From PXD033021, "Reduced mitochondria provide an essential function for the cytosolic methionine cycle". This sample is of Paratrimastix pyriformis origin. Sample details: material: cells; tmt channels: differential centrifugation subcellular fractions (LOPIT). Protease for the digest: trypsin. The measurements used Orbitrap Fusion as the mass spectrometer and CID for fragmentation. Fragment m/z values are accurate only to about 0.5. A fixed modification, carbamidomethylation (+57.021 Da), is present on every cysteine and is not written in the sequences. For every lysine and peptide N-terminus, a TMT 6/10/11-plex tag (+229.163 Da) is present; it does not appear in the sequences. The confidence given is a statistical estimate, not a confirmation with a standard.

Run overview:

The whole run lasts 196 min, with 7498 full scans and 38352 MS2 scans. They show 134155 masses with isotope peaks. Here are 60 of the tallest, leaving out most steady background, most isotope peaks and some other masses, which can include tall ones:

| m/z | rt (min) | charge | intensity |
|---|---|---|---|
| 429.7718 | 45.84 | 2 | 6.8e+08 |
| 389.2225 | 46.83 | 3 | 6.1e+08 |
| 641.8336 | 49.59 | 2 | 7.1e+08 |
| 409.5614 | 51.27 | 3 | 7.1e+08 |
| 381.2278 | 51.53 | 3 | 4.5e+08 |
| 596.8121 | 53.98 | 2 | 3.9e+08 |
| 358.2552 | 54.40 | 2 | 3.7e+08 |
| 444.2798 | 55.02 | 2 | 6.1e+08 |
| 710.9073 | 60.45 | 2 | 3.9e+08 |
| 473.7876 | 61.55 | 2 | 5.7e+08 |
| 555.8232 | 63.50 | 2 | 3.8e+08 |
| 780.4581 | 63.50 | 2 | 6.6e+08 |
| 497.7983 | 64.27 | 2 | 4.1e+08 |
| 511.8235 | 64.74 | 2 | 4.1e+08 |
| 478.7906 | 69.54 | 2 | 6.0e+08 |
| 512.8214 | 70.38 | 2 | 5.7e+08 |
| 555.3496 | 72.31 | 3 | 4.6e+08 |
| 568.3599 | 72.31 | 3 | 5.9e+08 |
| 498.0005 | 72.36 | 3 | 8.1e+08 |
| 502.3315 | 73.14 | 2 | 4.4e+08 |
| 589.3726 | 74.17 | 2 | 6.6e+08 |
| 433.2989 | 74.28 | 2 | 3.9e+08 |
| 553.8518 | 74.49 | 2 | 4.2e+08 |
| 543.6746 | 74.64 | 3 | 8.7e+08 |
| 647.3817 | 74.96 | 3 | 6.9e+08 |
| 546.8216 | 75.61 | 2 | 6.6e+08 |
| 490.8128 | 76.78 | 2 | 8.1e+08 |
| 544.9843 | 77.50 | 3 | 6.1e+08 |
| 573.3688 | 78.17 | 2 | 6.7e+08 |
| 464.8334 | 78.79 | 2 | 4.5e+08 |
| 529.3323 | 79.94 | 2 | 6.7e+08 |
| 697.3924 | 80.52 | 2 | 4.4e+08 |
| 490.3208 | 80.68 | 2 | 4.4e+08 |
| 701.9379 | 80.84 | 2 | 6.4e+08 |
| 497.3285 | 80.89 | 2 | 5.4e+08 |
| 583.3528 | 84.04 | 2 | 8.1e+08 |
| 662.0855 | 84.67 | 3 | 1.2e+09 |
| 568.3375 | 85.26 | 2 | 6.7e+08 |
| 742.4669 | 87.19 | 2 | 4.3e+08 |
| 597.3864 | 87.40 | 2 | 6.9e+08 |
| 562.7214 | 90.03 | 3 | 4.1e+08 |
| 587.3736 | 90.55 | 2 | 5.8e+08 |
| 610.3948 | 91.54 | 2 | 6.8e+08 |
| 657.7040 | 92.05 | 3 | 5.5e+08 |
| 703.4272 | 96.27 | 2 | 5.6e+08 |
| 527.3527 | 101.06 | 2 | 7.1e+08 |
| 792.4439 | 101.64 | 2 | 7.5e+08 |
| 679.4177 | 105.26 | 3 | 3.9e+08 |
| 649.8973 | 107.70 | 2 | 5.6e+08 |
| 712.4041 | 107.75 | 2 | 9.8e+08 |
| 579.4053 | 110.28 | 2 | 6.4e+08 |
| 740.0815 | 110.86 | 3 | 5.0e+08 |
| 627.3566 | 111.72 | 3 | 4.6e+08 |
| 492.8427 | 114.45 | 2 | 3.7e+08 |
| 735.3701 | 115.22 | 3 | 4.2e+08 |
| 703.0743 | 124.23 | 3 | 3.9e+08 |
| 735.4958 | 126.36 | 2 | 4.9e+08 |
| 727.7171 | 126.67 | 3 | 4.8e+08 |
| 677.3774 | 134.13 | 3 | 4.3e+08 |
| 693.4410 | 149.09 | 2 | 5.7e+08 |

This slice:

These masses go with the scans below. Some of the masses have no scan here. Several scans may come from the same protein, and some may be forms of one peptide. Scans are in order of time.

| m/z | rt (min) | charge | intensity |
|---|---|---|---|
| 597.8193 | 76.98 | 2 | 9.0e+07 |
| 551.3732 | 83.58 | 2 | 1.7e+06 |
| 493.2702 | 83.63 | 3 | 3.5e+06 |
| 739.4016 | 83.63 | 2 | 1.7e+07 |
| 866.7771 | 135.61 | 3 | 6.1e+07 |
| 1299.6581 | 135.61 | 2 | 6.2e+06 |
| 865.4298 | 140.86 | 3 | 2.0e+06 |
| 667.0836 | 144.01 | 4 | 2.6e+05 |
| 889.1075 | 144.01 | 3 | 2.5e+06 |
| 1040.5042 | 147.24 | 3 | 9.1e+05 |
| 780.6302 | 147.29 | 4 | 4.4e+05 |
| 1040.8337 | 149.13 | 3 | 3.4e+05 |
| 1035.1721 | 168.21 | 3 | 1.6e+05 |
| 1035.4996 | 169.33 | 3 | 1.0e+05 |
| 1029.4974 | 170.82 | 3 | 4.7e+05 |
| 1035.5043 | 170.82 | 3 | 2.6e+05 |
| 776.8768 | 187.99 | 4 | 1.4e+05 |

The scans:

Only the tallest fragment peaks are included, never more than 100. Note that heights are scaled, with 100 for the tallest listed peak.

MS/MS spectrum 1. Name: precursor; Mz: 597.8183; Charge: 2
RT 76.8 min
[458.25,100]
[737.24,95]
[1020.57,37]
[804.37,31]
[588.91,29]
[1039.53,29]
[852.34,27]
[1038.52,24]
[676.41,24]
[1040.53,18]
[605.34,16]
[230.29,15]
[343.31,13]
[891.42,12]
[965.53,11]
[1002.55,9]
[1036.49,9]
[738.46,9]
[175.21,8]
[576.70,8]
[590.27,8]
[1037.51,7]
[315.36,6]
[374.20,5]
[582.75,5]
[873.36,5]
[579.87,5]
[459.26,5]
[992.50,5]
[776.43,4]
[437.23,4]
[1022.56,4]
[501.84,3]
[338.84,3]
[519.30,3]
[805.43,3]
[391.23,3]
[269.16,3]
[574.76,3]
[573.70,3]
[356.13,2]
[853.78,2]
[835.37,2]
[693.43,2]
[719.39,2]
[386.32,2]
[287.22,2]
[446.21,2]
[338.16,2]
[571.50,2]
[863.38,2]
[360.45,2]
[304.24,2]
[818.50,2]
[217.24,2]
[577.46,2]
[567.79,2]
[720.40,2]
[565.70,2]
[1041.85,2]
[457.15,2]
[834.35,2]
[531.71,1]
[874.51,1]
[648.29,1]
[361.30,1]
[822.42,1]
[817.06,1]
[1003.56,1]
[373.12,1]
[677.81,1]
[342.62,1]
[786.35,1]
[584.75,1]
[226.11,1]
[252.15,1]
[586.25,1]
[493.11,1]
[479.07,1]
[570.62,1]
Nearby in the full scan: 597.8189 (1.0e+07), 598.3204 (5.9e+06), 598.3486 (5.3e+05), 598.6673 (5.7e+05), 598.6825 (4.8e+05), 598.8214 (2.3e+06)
Interpreted peaks: 175.21 = y1; 315.36 = a1; 343.31 = b1; 374.20 = y3-NH3; 391.23 = y3; 458.25 = b2; 459.26 = b2 isotope; 519.30 = y4; 588.91 = prec-H2O++; 590.27 = y5; 605.34 = b3; 676.41 = b4; 719.39 = y6-H2O; 737.24 = y6; 776.43 = a5; 804.37 = b5; 805.43 = b5 isotope; 835.37 = y7-NH3; 852.34 = y7; 873.36 = b6-H2O; 891.42 = b6; 992.50 = a7; 1002.55 = b7-H2O; 1020.57 = b7
Best candidate: LDFAQSER 99%
Source protein: Nucleolin S homeolog (PAPYR_8034, A0ABQ8UBH7)

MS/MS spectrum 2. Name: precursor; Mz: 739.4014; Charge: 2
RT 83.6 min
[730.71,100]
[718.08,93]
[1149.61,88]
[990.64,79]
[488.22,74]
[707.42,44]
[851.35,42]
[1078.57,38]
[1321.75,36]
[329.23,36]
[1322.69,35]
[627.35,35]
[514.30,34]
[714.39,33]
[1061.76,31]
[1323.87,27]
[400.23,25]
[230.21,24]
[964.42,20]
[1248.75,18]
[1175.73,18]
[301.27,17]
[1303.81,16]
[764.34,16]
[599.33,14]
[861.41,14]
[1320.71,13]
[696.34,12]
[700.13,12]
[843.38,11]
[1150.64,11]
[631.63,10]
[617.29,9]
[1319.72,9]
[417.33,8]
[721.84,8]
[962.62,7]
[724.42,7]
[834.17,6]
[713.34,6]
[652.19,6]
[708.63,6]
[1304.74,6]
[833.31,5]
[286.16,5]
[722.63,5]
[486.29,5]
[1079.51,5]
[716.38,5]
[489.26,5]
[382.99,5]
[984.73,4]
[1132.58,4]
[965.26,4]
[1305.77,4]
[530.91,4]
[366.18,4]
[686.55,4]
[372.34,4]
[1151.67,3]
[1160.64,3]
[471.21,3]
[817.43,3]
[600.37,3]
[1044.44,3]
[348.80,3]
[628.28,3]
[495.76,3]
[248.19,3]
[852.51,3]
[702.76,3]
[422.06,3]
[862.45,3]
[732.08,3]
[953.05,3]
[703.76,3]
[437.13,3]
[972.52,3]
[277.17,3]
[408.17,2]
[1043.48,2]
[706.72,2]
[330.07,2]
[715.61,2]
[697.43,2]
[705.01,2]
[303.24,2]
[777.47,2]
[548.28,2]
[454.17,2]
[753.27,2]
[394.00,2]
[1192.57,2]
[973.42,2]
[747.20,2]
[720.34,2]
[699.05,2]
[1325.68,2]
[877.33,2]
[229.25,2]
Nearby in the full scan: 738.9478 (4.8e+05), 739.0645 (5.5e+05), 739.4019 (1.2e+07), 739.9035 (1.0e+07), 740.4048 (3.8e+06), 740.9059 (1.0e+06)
Interpreted peaks: 286.16 = y2-NH3; 301.27 = a1; 303.24 = y2; 329.23 = b1; 372.34 = a2; 400.23 = b2; 417.33 = y3 or y7-H2O++; 471.21 = y4-NH3; 486.29 = a3; 488.22 = y4; 489.26 = y4 isotope; 514.30 = b3; 599.33 = a4 or y5-H2O; 617.29 = y5; 627.35 = b4; 628.28 = b4 isotope; 696.34 = b5-H2O; 714.39 = b5; 730.71 = prec-H2O++; 764.34 = y6; 833.31 = y7-H2O; 843.38 = b6-H2O; 851.35 = y7; 852.51 = y7 isotope; 861.41 = b6; 862.45 = b6 isotope; 964.42 = y8; 965.26 = y8 isotope; 972.52 = b7-H2O; 990.64 = b7; 1043.48 = b8-H2O; 1078.57 = y9; 1079.51 = y9 isotope; 1132.58 = y10-NH3; 1149.61 = y10; 1150.64 = y10 isotope; 1175.73 = b9; 1303.81 = b10; 1304.74 = b10 isotope
Best candidate: VANLSFEANQR 99%
Source protein: Nucleolin S homeolog (PAPYR_8034, A0ABQ8UBH7)

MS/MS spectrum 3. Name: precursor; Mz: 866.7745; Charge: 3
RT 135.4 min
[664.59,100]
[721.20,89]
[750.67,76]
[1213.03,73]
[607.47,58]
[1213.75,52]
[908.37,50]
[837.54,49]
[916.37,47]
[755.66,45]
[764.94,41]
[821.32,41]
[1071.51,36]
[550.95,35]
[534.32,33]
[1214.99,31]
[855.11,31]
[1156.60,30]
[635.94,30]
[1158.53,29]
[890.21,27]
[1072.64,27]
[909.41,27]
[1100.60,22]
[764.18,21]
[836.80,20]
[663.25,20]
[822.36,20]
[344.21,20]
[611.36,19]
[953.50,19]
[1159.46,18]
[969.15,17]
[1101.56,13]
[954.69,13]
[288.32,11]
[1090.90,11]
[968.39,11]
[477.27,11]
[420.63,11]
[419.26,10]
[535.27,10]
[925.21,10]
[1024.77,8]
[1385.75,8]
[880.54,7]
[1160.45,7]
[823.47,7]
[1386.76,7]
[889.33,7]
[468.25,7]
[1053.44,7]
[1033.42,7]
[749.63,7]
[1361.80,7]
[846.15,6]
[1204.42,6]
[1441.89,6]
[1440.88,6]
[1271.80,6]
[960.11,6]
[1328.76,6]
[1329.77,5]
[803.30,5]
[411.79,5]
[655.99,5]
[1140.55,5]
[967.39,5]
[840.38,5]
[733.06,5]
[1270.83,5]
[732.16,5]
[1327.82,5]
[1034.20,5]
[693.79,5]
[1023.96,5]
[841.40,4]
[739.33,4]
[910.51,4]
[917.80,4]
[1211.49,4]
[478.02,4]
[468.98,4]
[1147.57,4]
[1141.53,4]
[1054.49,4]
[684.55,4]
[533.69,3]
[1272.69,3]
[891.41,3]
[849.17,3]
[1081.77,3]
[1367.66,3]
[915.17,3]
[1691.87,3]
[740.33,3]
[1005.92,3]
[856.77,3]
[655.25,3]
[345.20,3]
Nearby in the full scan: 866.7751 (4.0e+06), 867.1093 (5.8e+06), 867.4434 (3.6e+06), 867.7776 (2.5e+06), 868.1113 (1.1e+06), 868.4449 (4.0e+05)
Interpreted peaks: 288.32 = y2; 344.21 = b1; 419.26 = y3; 477.27 = b7++; 534.32 = y4; 535.27 = y4 isotope; 550.95 = b8++; 607.47 = b9++ or b4-H2O; 663.25 = y5; 664.59 = b11++; 721.20 = b12++; 739.33 = b5; 755.66 = b13-H2O++; 803.30 = y7-H2O; 821.32 = y7; 822.36 = y7 isotope; 840.38 = b6; 846.15 = b14++; 908.37 = y8; 909.41 = y8 isotope; 925.21 = b16++; 953.50 = b7; 954.69 = b7 isotope; 968.39 = b17++; 1053.44 = y9-H2O; 1071.51 = y9; 1090.90 = b19++; 1100.60 = b8; 1101.56 = b8 isotope; 1140.55 = y10-H2O; 1158.53 = y10; 1159.46 = y10 isotope; 1213.03 = b21++; 1213.75 = b9; 1270.83 = b10; 1327.82 = b11; 1328.76 = y12; 1329.77 = y12 isotope; 1367.66 = y13-H2O; 1385.75 = y13; 1386.76 = y13 isotope; 1440.88 = b12; 1441.89 = b12 isotope
Best candidate: NPPSNTLFIGGLSYSASEDMIR 99%
Source protein: Nucleolin S homeolog (PAPYR_8034, A0ABQ8UBH7)

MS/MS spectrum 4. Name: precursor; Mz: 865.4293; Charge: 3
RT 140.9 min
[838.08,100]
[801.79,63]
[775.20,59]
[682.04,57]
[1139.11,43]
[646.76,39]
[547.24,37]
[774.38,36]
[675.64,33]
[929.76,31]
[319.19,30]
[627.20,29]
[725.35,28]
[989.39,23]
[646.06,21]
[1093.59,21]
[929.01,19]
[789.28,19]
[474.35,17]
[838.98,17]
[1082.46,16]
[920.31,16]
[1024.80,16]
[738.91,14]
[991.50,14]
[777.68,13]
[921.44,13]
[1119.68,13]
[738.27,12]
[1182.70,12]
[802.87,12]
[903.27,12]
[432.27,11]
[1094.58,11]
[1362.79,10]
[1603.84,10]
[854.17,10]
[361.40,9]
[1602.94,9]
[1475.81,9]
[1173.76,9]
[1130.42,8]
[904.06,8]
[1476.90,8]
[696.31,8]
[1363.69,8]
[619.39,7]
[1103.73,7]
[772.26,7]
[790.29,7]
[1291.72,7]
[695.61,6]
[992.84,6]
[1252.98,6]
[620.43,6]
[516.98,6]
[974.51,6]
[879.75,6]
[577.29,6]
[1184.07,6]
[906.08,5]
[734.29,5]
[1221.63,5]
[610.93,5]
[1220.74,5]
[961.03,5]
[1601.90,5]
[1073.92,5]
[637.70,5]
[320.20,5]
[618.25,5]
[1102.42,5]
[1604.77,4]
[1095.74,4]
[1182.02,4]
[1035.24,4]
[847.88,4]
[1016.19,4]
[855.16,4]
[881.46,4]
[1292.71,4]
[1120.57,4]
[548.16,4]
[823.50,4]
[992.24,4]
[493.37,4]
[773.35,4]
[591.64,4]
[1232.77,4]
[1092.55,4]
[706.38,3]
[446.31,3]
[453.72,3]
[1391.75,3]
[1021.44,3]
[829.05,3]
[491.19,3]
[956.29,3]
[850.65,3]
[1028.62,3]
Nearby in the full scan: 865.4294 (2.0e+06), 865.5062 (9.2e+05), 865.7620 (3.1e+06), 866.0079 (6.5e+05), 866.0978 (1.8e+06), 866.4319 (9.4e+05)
Interpreted peaks: 319.19 = y3; 432.27 = y4; 547.24 = y5; 548.16 = y5 isotope; 577.29 = b3; 618.25 = y6; 675.64 = y7; 682.04 = b11++; 738.27 = b12++; 789.28 = y8; 790.29 = y8 isotope; 838.08 = b14++; 903.27 = b15++ or y9-NH3; 920.31 = y9; 974.51 = y10-NH3; 989.39 = b17++; 991.50 = y10; 1021.44 = b7; 1024.80 = b18++; 1082.46 = b19++; 1092.55 = b8; 1119.68 = y11; 1120.57 = y11 isotope; 1182.02 = b21++; 1220.74 = b9; 1232.77 = y12; 1291.72 = b10; 1292.71 = b10 isotope; 1362.79 = b11; 1363.69 = b11 isotope; 1475.81 = b12; 1476.90 = b12 isotope; 1603.84 = b13; 1604.77 = b13 isotope
Best candidate: EFATVEDAQAALQAMNGADISGR 99%
Source protein: Nucleolin S homeolog (PAPYR_8034, A0ABQ8UBH7)

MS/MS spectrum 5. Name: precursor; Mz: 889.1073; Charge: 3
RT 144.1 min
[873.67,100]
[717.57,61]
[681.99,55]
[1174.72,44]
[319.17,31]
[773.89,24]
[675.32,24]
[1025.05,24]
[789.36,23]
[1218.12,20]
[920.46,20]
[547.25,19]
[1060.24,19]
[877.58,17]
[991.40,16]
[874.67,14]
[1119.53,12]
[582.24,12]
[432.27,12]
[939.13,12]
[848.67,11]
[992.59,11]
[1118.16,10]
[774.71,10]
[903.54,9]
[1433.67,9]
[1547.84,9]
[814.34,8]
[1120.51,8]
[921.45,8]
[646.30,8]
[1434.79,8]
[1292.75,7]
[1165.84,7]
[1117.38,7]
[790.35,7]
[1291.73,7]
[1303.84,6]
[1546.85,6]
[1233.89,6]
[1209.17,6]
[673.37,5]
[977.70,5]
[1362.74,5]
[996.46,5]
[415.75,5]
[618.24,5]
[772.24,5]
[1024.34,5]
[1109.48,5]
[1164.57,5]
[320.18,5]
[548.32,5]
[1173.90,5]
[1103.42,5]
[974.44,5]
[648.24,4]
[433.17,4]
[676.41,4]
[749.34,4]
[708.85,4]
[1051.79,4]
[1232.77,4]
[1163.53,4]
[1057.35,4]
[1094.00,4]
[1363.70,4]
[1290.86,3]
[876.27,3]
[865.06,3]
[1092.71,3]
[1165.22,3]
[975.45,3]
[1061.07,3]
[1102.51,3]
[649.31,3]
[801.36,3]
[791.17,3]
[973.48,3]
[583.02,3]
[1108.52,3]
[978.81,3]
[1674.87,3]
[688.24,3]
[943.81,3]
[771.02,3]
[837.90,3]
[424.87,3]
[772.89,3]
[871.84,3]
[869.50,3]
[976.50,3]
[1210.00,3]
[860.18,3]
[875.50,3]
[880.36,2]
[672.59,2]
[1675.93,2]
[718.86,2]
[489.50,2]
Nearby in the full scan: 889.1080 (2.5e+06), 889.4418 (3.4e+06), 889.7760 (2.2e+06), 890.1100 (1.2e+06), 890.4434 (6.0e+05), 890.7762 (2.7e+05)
Compared with scan 4, this peptide measures about 71.03 Da heavier. Shared peaks include scan 4's y4, y5, y6, y7, y8, y9, y10 and y11. Shifted by that mass, divided by the ion's charge: scan 4's b8 to 1163.53 (b9 here), b9 to 1291.73 (b10 here), b10 to 1362.74 (b11 here), b11 to 1433.67 (b12 here), b11++ to 717.57 (b12++ here).
Interpreted peaks: 319.17 = y3; 432.27 = y4; 433.17 = y4 isotope; 547.25 = y5; 548.32 = y5 isotope; 582.24 = b9++; 618.24 = y6; 646.30 = b10++; 675.32 = y7; 676.41 = y7 isotope; 681.99 = b11++; 717.57 = b12++; 749.34 = b5; 773.89 = b13++; 789.36 = y8; 790.35 = y8 isotope; 837.90 = b14++; 873.67 = b15++; 920.46 = y9; 921.45 = y9 isotope; 939.13 = b16++; 973.48 = y10-H2O; 974.44 = y10-NH3; 975.45 = y10-NH3 isotope; 991.40 = y10; 992.59 = y10 isotope; 1060.24 = b19++; 1102.51 = y11-NH3; 1119.53 = y11; 1120.51 = y11 isotope; 1163.53 = b9; 1291.73 = b10; 1362.74 = b11; 1363.70 = b11 isotope; 1433.67 = b12; 1434.79 = b12 isotope; 1546.85 = b13; 1674.87 = b14; 1675.93 = b14 isotope
Best candidate: AEFATVEDAQAALQAMNGADISGR 99%
Source protein: Nucleolin S homeolog (PAPYR_8034, A0ABQ8UBH7)

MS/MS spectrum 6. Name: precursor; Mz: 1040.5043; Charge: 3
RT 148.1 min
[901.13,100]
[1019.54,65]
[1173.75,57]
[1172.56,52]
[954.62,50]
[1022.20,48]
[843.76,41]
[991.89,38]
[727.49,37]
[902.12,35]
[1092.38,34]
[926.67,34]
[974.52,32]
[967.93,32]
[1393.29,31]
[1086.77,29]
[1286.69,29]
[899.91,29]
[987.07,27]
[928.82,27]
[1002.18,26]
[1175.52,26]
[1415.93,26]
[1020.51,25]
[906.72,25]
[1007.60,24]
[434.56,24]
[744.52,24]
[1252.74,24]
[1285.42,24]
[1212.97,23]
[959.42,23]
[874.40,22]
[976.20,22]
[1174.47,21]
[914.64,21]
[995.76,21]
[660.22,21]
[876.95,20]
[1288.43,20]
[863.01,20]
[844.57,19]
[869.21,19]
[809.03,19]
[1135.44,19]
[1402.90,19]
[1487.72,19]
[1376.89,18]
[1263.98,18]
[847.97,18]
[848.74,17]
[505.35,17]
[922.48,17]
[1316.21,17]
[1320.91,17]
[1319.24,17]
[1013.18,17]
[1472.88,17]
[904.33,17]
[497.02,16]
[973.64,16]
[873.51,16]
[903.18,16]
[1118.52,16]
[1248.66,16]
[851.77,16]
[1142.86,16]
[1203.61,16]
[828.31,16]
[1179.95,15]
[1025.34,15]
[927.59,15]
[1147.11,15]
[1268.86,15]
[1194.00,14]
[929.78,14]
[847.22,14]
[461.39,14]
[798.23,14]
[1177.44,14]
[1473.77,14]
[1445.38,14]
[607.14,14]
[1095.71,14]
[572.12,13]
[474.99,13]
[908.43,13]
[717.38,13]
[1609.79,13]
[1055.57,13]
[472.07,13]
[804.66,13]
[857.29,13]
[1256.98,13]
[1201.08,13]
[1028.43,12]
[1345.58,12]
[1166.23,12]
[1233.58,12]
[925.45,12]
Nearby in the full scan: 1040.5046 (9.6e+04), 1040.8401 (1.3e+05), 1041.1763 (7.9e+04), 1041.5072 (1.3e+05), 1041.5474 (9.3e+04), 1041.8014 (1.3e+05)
Interpreted peaks: 434.56 = b2; 505.35 = b3; 901.13 = b15++; 1007.60 = y10; 1086.77 = b8; 1166.23 = b20++; 1248.66 = y12; 1268.86 = b10-H2O; 1286.69 = b10; 1415.93 = b11
Best candidate: GFAYAEFATVEDAQAALQAM[Oxidation]NGADISGR 90%
Source protein: Nucleolin S homeolog (PAPYR_8034, A0ABQ8UBH7)

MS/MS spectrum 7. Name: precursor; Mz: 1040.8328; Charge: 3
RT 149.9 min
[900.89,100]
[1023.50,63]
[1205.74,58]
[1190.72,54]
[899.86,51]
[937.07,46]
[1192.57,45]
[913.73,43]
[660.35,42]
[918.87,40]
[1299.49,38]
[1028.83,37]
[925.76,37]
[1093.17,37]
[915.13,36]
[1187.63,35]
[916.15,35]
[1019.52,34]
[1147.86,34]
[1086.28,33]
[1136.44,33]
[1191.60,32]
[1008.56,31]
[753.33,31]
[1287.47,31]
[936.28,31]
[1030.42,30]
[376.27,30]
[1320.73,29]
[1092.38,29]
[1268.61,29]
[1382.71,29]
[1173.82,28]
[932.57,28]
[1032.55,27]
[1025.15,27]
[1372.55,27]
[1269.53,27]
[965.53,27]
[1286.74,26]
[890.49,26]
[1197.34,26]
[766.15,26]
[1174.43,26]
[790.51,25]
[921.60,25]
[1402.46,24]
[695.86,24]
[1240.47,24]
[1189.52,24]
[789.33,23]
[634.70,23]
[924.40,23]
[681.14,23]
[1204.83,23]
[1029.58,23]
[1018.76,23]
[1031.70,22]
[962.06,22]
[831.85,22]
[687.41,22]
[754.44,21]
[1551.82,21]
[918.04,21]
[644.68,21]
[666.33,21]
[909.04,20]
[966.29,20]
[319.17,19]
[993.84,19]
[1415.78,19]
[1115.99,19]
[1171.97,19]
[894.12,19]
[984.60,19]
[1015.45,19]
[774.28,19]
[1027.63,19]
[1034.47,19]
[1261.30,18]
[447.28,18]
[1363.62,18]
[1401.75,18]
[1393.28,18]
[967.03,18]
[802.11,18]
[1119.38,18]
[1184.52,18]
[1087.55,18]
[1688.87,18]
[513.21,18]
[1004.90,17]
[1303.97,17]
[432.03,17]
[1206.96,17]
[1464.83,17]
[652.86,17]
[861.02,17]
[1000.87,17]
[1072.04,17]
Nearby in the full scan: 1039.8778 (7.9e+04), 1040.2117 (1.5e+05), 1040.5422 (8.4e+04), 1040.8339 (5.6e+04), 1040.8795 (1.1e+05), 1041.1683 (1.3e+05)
Compared with scan 6, the neutral mass is about 0.99 Da heavier. Shared peaks include scan 6's b8, b10, b11 and b15++.
Interpreted peaks: 319.17 = y3; 432.03 = y4; 790.51 = y8; 900.89 = b15++; 918.04 = y18++; 936.28 = b16++; 1008.56 = y10; 1015.45 = b7; 1086.28 = b8; 1092.38 = b19++; 1119.38 = y11-NH3; 1136.44 = y11; 1187.63 = b9; 1268.61 = b10-H2O; 1269.53 = b10-H2O isotope; 1286.74 = b10; 1287.47 = b23++; 1320.73 = y13; 1401.75 = b25++; 1415.78 = b11; 1464.83 = b27-H2O++
Best candidate: GFAYAEFATVEDAQAALQAM[Oxidation]N[Deamidated]GADISGR 85%
Source protein: Nucleolin S homeolog (PAPYR_8034, A0ABQ8UBH7)

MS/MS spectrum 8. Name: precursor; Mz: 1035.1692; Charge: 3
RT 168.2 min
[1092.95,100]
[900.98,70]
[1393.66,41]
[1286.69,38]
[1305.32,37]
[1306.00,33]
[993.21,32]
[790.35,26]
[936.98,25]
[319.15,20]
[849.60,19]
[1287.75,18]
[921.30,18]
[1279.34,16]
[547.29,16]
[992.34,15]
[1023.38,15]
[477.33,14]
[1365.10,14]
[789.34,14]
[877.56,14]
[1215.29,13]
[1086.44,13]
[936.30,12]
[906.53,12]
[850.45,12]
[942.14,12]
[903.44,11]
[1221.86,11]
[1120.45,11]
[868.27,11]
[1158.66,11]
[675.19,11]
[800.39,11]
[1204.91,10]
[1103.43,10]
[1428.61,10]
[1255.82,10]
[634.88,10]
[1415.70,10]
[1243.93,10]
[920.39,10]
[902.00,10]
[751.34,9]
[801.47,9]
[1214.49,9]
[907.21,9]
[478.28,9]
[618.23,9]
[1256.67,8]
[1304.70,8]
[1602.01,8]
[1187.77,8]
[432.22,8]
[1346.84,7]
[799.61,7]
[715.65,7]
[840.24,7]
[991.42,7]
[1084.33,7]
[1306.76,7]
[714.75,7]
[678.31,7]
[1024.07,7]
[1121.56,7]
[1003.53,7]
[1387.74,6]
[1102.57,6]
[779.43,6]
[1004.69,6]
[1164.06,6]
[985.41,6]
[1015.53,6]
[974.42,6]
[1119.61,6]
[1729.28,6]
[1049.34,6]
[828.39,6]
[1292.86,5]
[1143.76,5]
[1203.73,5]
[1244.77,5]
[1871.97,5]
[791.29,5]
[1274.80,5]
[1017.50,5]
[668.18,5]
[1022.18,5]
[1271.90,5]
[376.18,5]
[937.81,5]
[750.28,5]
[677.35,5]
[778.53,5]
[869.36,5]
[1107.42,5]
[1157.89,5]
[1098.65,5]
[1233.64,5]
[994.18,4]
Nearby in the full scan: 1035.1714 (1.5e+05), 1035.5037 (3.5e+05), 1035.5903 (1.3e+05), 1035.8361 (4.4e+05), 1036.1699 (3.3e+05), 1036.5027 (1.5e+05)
Against scan 6, the neutral mass is about 16.01 Da lighter. Shared peaks include scan 6's b8, b10, b11 and b15++. Shifted by that mass: that scan's y10 to 991.42.
Interpreted peaks: 319.15 = y3; 432.22 = y4; 477.33 = a3; 547.29 = y5; 618.23 = y6; 675.19 = y7; 778.53 = y16-H2O++; 789.34 = y8; 900.98 = b15++; 903.44 = y9-NH3; 920.39 = y9; 936.30 = b16++; 974.42 = y10-NH3; 991.42 = y10; 993.21 = b17++; 1015.53 = b7; 1086.44 = b8; 1092.95 = b19++; 1102.57 = y11-NH3; 1119.61 = y11; 1215.29 = b21++; 1243.93 = b22++; 1279.34 = b23++; 1286.69 = b10; 1287.75 = b10 isotope; 1393.66 = b25++; 1415.70 = b11; 1871.97 = b16
Best candidate: GFAYAEFATVEDAQAALQAMNGADISGR 99%
Source protein: Nucleolin S homeolog (PAPYR_8034, A0ABQ8UBH7)

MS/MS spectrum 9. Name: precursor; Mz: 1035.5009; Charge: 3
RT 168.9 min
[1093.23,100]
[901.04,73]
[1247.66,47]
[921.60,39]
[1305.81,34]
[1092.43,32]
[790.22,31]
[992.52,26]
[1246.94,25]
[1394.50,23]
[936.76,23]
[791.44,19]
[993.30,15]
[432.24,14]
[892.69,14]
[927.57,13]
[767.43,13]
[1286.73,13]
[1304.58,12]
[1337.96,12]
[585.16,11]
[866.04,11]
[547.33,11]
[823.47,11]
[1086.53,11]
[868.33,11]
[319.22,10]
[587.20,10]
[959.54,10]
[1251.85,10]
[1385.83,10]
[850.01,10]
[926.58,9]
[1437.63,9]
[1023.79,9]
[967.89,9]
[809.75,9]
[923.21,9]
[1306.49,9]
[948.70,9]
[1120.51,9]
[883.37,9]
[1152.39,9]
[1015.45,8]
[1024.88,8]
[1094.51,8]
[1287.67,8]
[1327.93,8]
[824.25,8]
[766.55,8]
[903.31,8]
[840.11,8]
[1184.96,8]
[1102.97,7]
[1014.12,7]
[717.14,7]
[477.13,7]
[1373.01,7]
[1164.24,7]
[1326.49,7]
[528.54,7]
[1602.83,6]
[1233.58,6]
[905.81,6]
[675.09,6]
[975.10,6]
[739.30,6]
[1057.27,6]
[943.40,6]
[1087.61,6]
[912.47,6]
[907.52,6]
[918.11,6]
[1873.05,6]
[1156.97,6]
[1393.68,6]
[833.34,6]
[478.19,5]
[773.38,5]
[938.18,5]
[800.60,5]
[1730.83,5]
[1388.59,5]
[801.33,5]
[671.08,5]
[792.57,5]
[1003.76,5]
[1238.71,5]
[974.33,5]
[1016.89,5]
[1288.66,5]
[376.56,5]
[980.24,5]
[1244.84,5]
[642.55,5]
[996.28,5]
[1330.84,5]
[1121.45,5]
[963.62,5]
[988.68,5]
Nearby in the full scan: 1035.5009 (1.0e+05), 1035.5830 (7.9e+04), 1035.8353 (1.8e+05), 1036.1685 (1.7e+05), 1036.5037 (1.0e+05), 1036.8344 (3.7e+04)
Compared with scan 8, this peptide measures about 1.00 Da heavier. The peaks in common include scan 8's b8, b10, b15++, b16++, b25++, y3, y4 and y5.
Interpreted peaks: 319.22 = y3; 432.24 = y4; 547.33 = y5; 739.30 = b5; 773.38 = y8-NH3; 790.22 = y8; 868.33 = b6; 901.04 = b15++; 921.60 = y9; 927.57 = b16-H2O++; 936.76 = b16++; 959.54 = y19++; 992.52 = y10; 1015.45 = b7; 1057.27 = b18++; 1086.53 = b8; 1087.61 = b8 isotope; 1092.43 = b19++; 1120.51 = y11; 1121.45 = y11 isotope; 1233.58 = y12; 1286.73 = b10; 1287.67 = b10 isotope; 1304.58 = y13; 1393.68 = b25++; 1437.63 = b26++
Best candidate: GFAYAEFATVEDAQAALQAMN[Deamidated]GADISGR 95%
Source protein: Nucleolin S homeolog (PAPYR_8034, A0ABQ8UBH7)

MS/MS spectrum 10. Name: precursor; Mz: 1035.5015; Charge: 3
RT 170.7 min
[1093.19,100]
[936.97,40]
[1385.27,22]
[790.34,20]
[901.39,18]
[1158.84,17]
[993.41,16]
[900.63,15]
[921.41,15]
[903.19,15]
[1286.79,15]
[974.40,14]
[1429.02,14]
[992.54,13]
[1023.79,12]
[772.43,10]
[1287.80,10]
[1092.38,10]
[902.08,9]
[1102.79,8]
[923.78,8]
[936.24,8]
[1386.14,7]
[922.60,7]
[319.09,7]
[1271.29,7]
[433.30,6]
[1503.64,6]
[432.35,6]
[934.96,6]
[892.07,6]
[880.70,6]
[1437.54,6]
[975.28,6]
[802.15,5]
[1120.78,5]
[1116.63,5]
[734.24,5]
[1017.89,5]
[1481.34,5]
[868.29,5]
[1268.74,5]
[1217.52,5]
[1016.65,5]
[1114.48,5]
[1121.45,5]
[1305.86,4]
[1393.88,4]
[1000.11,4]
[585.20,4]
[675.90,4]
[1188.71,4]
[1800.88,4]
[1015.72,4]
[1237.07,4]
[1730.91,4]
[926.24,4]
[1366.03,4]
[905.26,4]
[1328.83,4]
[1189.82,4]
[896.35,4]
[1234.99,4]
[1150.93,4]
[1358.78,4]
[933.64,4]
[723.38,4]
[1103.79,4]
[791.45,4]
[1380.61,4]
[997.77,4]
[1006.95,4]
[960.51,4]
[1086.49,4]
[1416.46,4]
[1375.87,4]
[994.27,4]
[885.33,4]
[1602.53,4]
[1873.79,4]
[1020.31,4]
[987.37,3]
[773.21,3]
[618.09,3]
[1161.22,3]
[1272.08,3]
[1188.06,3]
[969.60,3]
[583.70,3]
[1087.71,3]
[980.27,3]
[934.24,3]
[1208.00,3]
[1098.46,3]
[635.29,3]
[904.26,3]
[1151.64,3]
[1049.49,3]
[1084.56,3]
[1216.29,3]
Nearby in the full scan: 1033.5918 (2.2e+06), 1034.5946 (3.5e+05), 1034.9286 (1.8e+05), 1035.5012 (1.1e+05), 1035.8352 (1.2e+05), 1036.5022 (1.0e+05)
Same precursor as scan 9, but 2 min later. Shared peaks include scan 9's b8, b10, b19++, y3, y4, y8, y9 and y10.
Interpreted peaks: 319.09 = y3; 432.35 = y4; 772.43 = y8-H2O; 790.34 = y8; 791.45 = y8 isotope; 868.29 = b6; 921.41 = y9; 922.60 = y9 isotope; 974.40 = y10-H2O; 975.28 = y10-H2O isotope; 992.54 = y10; 993.41 = b17++; 1086.49 = b8; 1092.38 = b19++; 1268.74 = b10-H2O; 1286.79 = b10; 1287.80 = b10 isotope; 1503.64 = y15; 1800.88 = b15
Best candidate: GFAYAEFATVEDAQAALQAMN[Deamidated]GADISGR 75%
Source protein: Nucleolin S homeolog (PAPYR_8034, A0ABQ8UBH7), if the peptide is right

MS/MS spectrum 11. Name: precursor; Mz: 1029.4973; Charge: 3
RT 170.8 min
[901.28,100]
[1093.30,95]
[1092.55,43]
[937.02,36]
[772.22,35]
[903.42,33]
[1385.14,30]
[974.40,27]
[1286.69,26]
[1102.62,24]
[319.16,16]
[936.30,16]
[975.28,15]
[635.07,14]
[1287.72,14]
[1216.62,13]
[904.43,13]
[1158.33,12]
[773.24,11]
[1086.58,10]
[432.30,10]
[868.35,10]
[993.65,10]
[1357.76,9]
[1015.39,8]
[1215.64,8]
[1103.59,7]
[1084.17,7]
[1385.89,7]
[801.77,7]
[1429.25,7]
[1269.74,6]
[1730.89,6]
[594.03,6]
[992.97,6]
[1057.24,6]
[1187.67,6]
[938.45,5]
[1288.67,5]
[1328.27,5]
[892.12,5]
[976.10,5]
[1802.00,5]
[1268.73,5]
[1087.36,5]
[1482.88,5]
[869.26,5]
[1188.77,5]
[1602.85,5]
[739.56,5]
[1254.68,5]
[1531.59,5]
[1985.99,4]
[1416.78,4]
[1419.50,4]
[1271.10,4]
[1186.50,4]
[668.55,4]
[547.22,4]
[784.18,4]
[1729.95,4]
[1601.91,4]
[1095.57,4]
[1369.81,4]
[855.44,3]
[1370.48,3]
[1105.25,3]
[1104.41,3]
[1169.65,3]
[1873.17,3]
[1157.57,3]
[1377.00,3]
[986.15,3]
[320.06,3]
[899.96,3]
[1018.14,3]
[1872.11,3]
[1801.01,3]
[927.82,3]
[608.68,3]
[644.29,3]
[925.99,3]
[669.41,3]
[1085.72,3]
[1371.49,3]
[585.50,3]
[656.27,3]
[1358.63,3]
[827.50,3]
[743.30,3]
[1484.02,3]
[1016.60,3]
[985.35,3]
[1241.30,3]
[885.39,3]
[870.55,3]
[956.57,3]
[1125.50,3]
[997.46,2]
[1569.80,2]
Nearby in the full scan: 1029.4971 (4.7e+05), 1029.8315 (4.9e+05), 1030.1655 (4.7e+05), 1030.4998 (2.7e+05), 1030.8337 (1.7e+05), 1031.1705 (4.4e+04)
Compared with scan 8, the neutral mass is about 17.02 Da lighter. The peaks in common include that scan's b7, b8, b16, b16++, b19++, y3, y4 and y5. Shifted by that mass, divided by the ion's charge: that scan's b25++ to 1385.14, y8 to 772.22, y9 to 903.42, y10 to 974.40, y11 to 1102.62.
Interpreted peaks: 319.16 = y3; 432.30 = y4; 547.22 = y5; 635.07 = y13-H2O++ or b10-H2O++; 668.55 = b4; 739.56 = b5; 743.30 = y15++; 772.22 = y8; 773.24 = y8 isotope; 868.35 = b6; 869.26 = b6 isotope; 885.39 = y9-H2O; 901.28 = y18++ or b15++; 903.42 = y9; 904.43 = y9 isotope; 936.30 = b16++; 974.40 = y10; 975.28 = y10 isotope; 997.46 = b7-H2O; 1015.39 = b7; 1057.24 = b18++; 1086.58 = b8; 1092.55 = b19++; 1102.62 = y11; 1103.59 = y11 isotope; 1158.33 = b20++; 1169.65 = b9-H2O; 1187.67 = b9; 1188.77 = b9 isotope; 1215.64 = y12; 1286.69 = y13 or b10; 1328.27 = b24++; 1357.76 = y14; 1358.63 = y14 isotope; 1385.14 = b25++; 1601.91 = b13; 1729.95 = b14; 1872.11 = b16; 1873.17 = b16 isotope
Best candidate: GFAYAEFATVEDAQAALQAMN[Ammonia-loss]GADISGR 70%
Source protein: Nucleolin S homeolog (PAPYR_8034, A0ABQ8UBH7), if the peptide is right

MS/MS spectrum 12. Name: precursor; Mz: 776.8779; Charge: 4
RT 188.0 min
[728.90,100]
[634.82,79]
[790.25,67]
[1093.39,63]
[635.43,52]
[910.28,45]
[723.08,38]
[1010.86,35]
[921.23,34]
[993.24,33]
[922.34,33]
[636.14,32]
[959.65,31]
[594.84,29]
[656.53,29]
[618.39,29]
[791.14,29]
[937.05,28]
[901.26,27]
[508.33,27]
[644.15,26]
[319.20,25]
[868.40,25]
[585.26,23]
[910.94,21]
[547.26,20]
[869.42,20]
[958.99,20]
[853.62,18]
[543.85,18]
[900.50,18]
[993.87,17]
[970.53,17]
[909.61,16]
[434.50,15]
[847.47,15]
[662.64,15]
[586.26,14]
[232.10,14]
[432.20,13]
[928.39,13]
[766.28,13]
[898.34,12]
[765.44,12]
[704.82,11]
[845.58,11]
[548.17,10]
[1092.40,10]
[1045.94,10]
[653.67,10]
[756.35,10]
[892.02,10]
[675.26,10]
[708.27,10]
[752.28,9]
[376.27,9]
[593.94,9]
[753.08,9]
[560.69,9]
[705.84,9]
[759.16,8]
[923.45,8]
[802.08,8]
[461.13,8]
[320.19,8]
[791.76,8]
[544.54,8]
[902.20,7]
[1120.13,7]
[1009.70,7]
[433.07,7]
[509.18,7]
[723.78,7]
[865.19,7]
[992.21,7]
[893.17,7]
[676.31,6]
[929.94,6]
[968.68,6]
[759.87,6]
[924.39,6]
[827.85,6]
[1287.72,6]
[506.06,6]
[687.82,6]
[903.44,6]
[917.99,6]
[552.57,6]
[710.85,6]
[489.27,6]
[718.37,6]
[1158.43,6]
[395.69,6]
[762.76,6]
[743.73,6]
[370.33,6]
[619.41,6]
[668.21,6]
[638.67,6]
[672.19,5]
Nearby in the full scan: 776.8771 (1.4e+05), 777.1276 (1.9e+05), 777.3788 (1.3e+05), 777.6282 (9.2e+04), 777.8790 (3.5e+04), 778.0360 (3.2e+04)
The same neutral mass as scan 9, at another charge, but 19 min later. The peaks in common include that scan's b6, b19++, y3, y4, y5, y8, y9 and y19++.
Interpreted peaks: 232.10 = y2; 319.20 = y3; 395.69 = y8++; 432.20 = y4; 461.13 = y9++; 547.26 = y5; 560.69 = y11++; 618.39 = y6; 619.41 = y6 isotope; 668.21 = b4; 675.26 = y7; 752.28 = y15++; 790.25 = y8; 791.14 = y8 isotope; 845.58 = y17++; 868.40 = b6; 910.28 = y18++; 921.23 = y9; 959.65 = y19++; 993.24 = b17++; 1045.94 = y21++; 1092.40 = b19++
Best candidate: GFAYAEFATVEDAQAALQAMN[Deamidated]GADISGR 90%
Source protein: Nucleolin S homeolog (PAPYR_8034, A0ABQ8UBH7)

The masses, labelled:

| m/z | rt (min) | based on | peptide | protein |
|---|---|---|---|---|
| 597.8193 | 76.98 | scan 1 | LDFAQSER | Nucleolin S homeolog (A0ABQ8UBH7) |
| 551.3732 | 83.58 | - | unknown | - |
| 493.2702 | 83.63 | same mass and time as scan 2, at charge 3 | VANLSFEANQR | Nucleolin S homeolog (A0ABQ8UBH7) |
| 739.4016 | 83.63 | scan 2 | VANLSFEANQR | Nucleolin S homeolog (A0ABQ8UBH7) |
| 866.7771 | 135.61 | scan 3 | NPPSNTLFIGGLSYSASEDMIR | Nucleolin S homeolog (A0ABQ8UBH7) |
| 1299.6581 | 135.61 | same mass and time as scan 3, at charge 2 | NPPSNTLFIGGLSYSASEDMIR | Nucleolin S homeolog (A0ABQ8UBH7) |
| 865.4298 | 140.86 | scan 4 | EFATVEDAQAALQAMNGADISGR | Nucleolin S homeolog (A0ABQ8UBH7) |
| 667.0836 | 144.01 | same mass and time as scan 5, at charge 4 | AEFATVEDAQAALQAMNGADISGR | Nucleolin S homeolog (A0ABQ8UBH7) |
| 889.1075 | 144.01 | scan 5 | AEFATVEDAQAALQAMNGADISGR | Nucleolin S homeolog (A0ABQ8UBH7) |
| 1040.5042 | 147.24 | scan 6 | GFAYAEFATVEDAQAALQAM[Oxidation]NGADISGR | Nucleolin S homeolog (A0ABQ8UBH7) |
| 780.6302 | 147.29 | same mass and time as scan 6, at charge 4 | GFAYAEFATVEDAQAALQAM[Oxidation]NGADISGR | Nucleolin S homeolog (A0ABQ8UBH7) |
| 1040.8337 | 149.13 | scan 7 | GFAYAEFATVEDAQAALQAM[Oxidation]N[Deamidated]GADISGR | Nucleolin S homeolog (A0ABQ8UBH7) |
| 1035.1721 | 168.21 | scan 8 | GFAYAEFATVEDAQAALQAMNGADISGR | Nucleolin S homeolog (A0ABQ8UBH7) |
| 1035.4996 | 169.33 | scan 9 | GFAYAEFATVEDAQAALQAMN[Deamidated]GADISGR | Nucleolin S homeolog (A0ABQ8UBH7) |
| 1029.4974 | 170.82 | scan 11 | GFAYAEFATVEDAQAALQAMN[Ammonia-loss]GADISGR (uncertain) | Nucleolin S homeolog (A0ABQ8UBH7), if the peptide is right |
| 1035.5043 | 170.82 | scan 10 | GFAYAEFATVEDAQAALQAMN[Deamidated]GADISGR (uncertain) | Nucleolin S homeolog (A0ABQ8UBH7), if the peptide is right |
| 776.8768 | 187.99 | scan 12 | GFAYAEFATVEDAQAALQAMN[Deamidated]GADISGR | Nucleolin S homeolog (A0ABQ8UBH7) |

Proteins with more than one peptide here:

- Scans 1, 2, 3, 4, 5, 6, 7, 8, 9 and 12: 6 peptides of Nucleolin S homeolog (PAPYR_8034, A0ABQ8UBH7). These scans cover residues 266-276, 303-330, 334-341 and 354-375 of its 562 residues. Scans 10 and 11 may belong here too.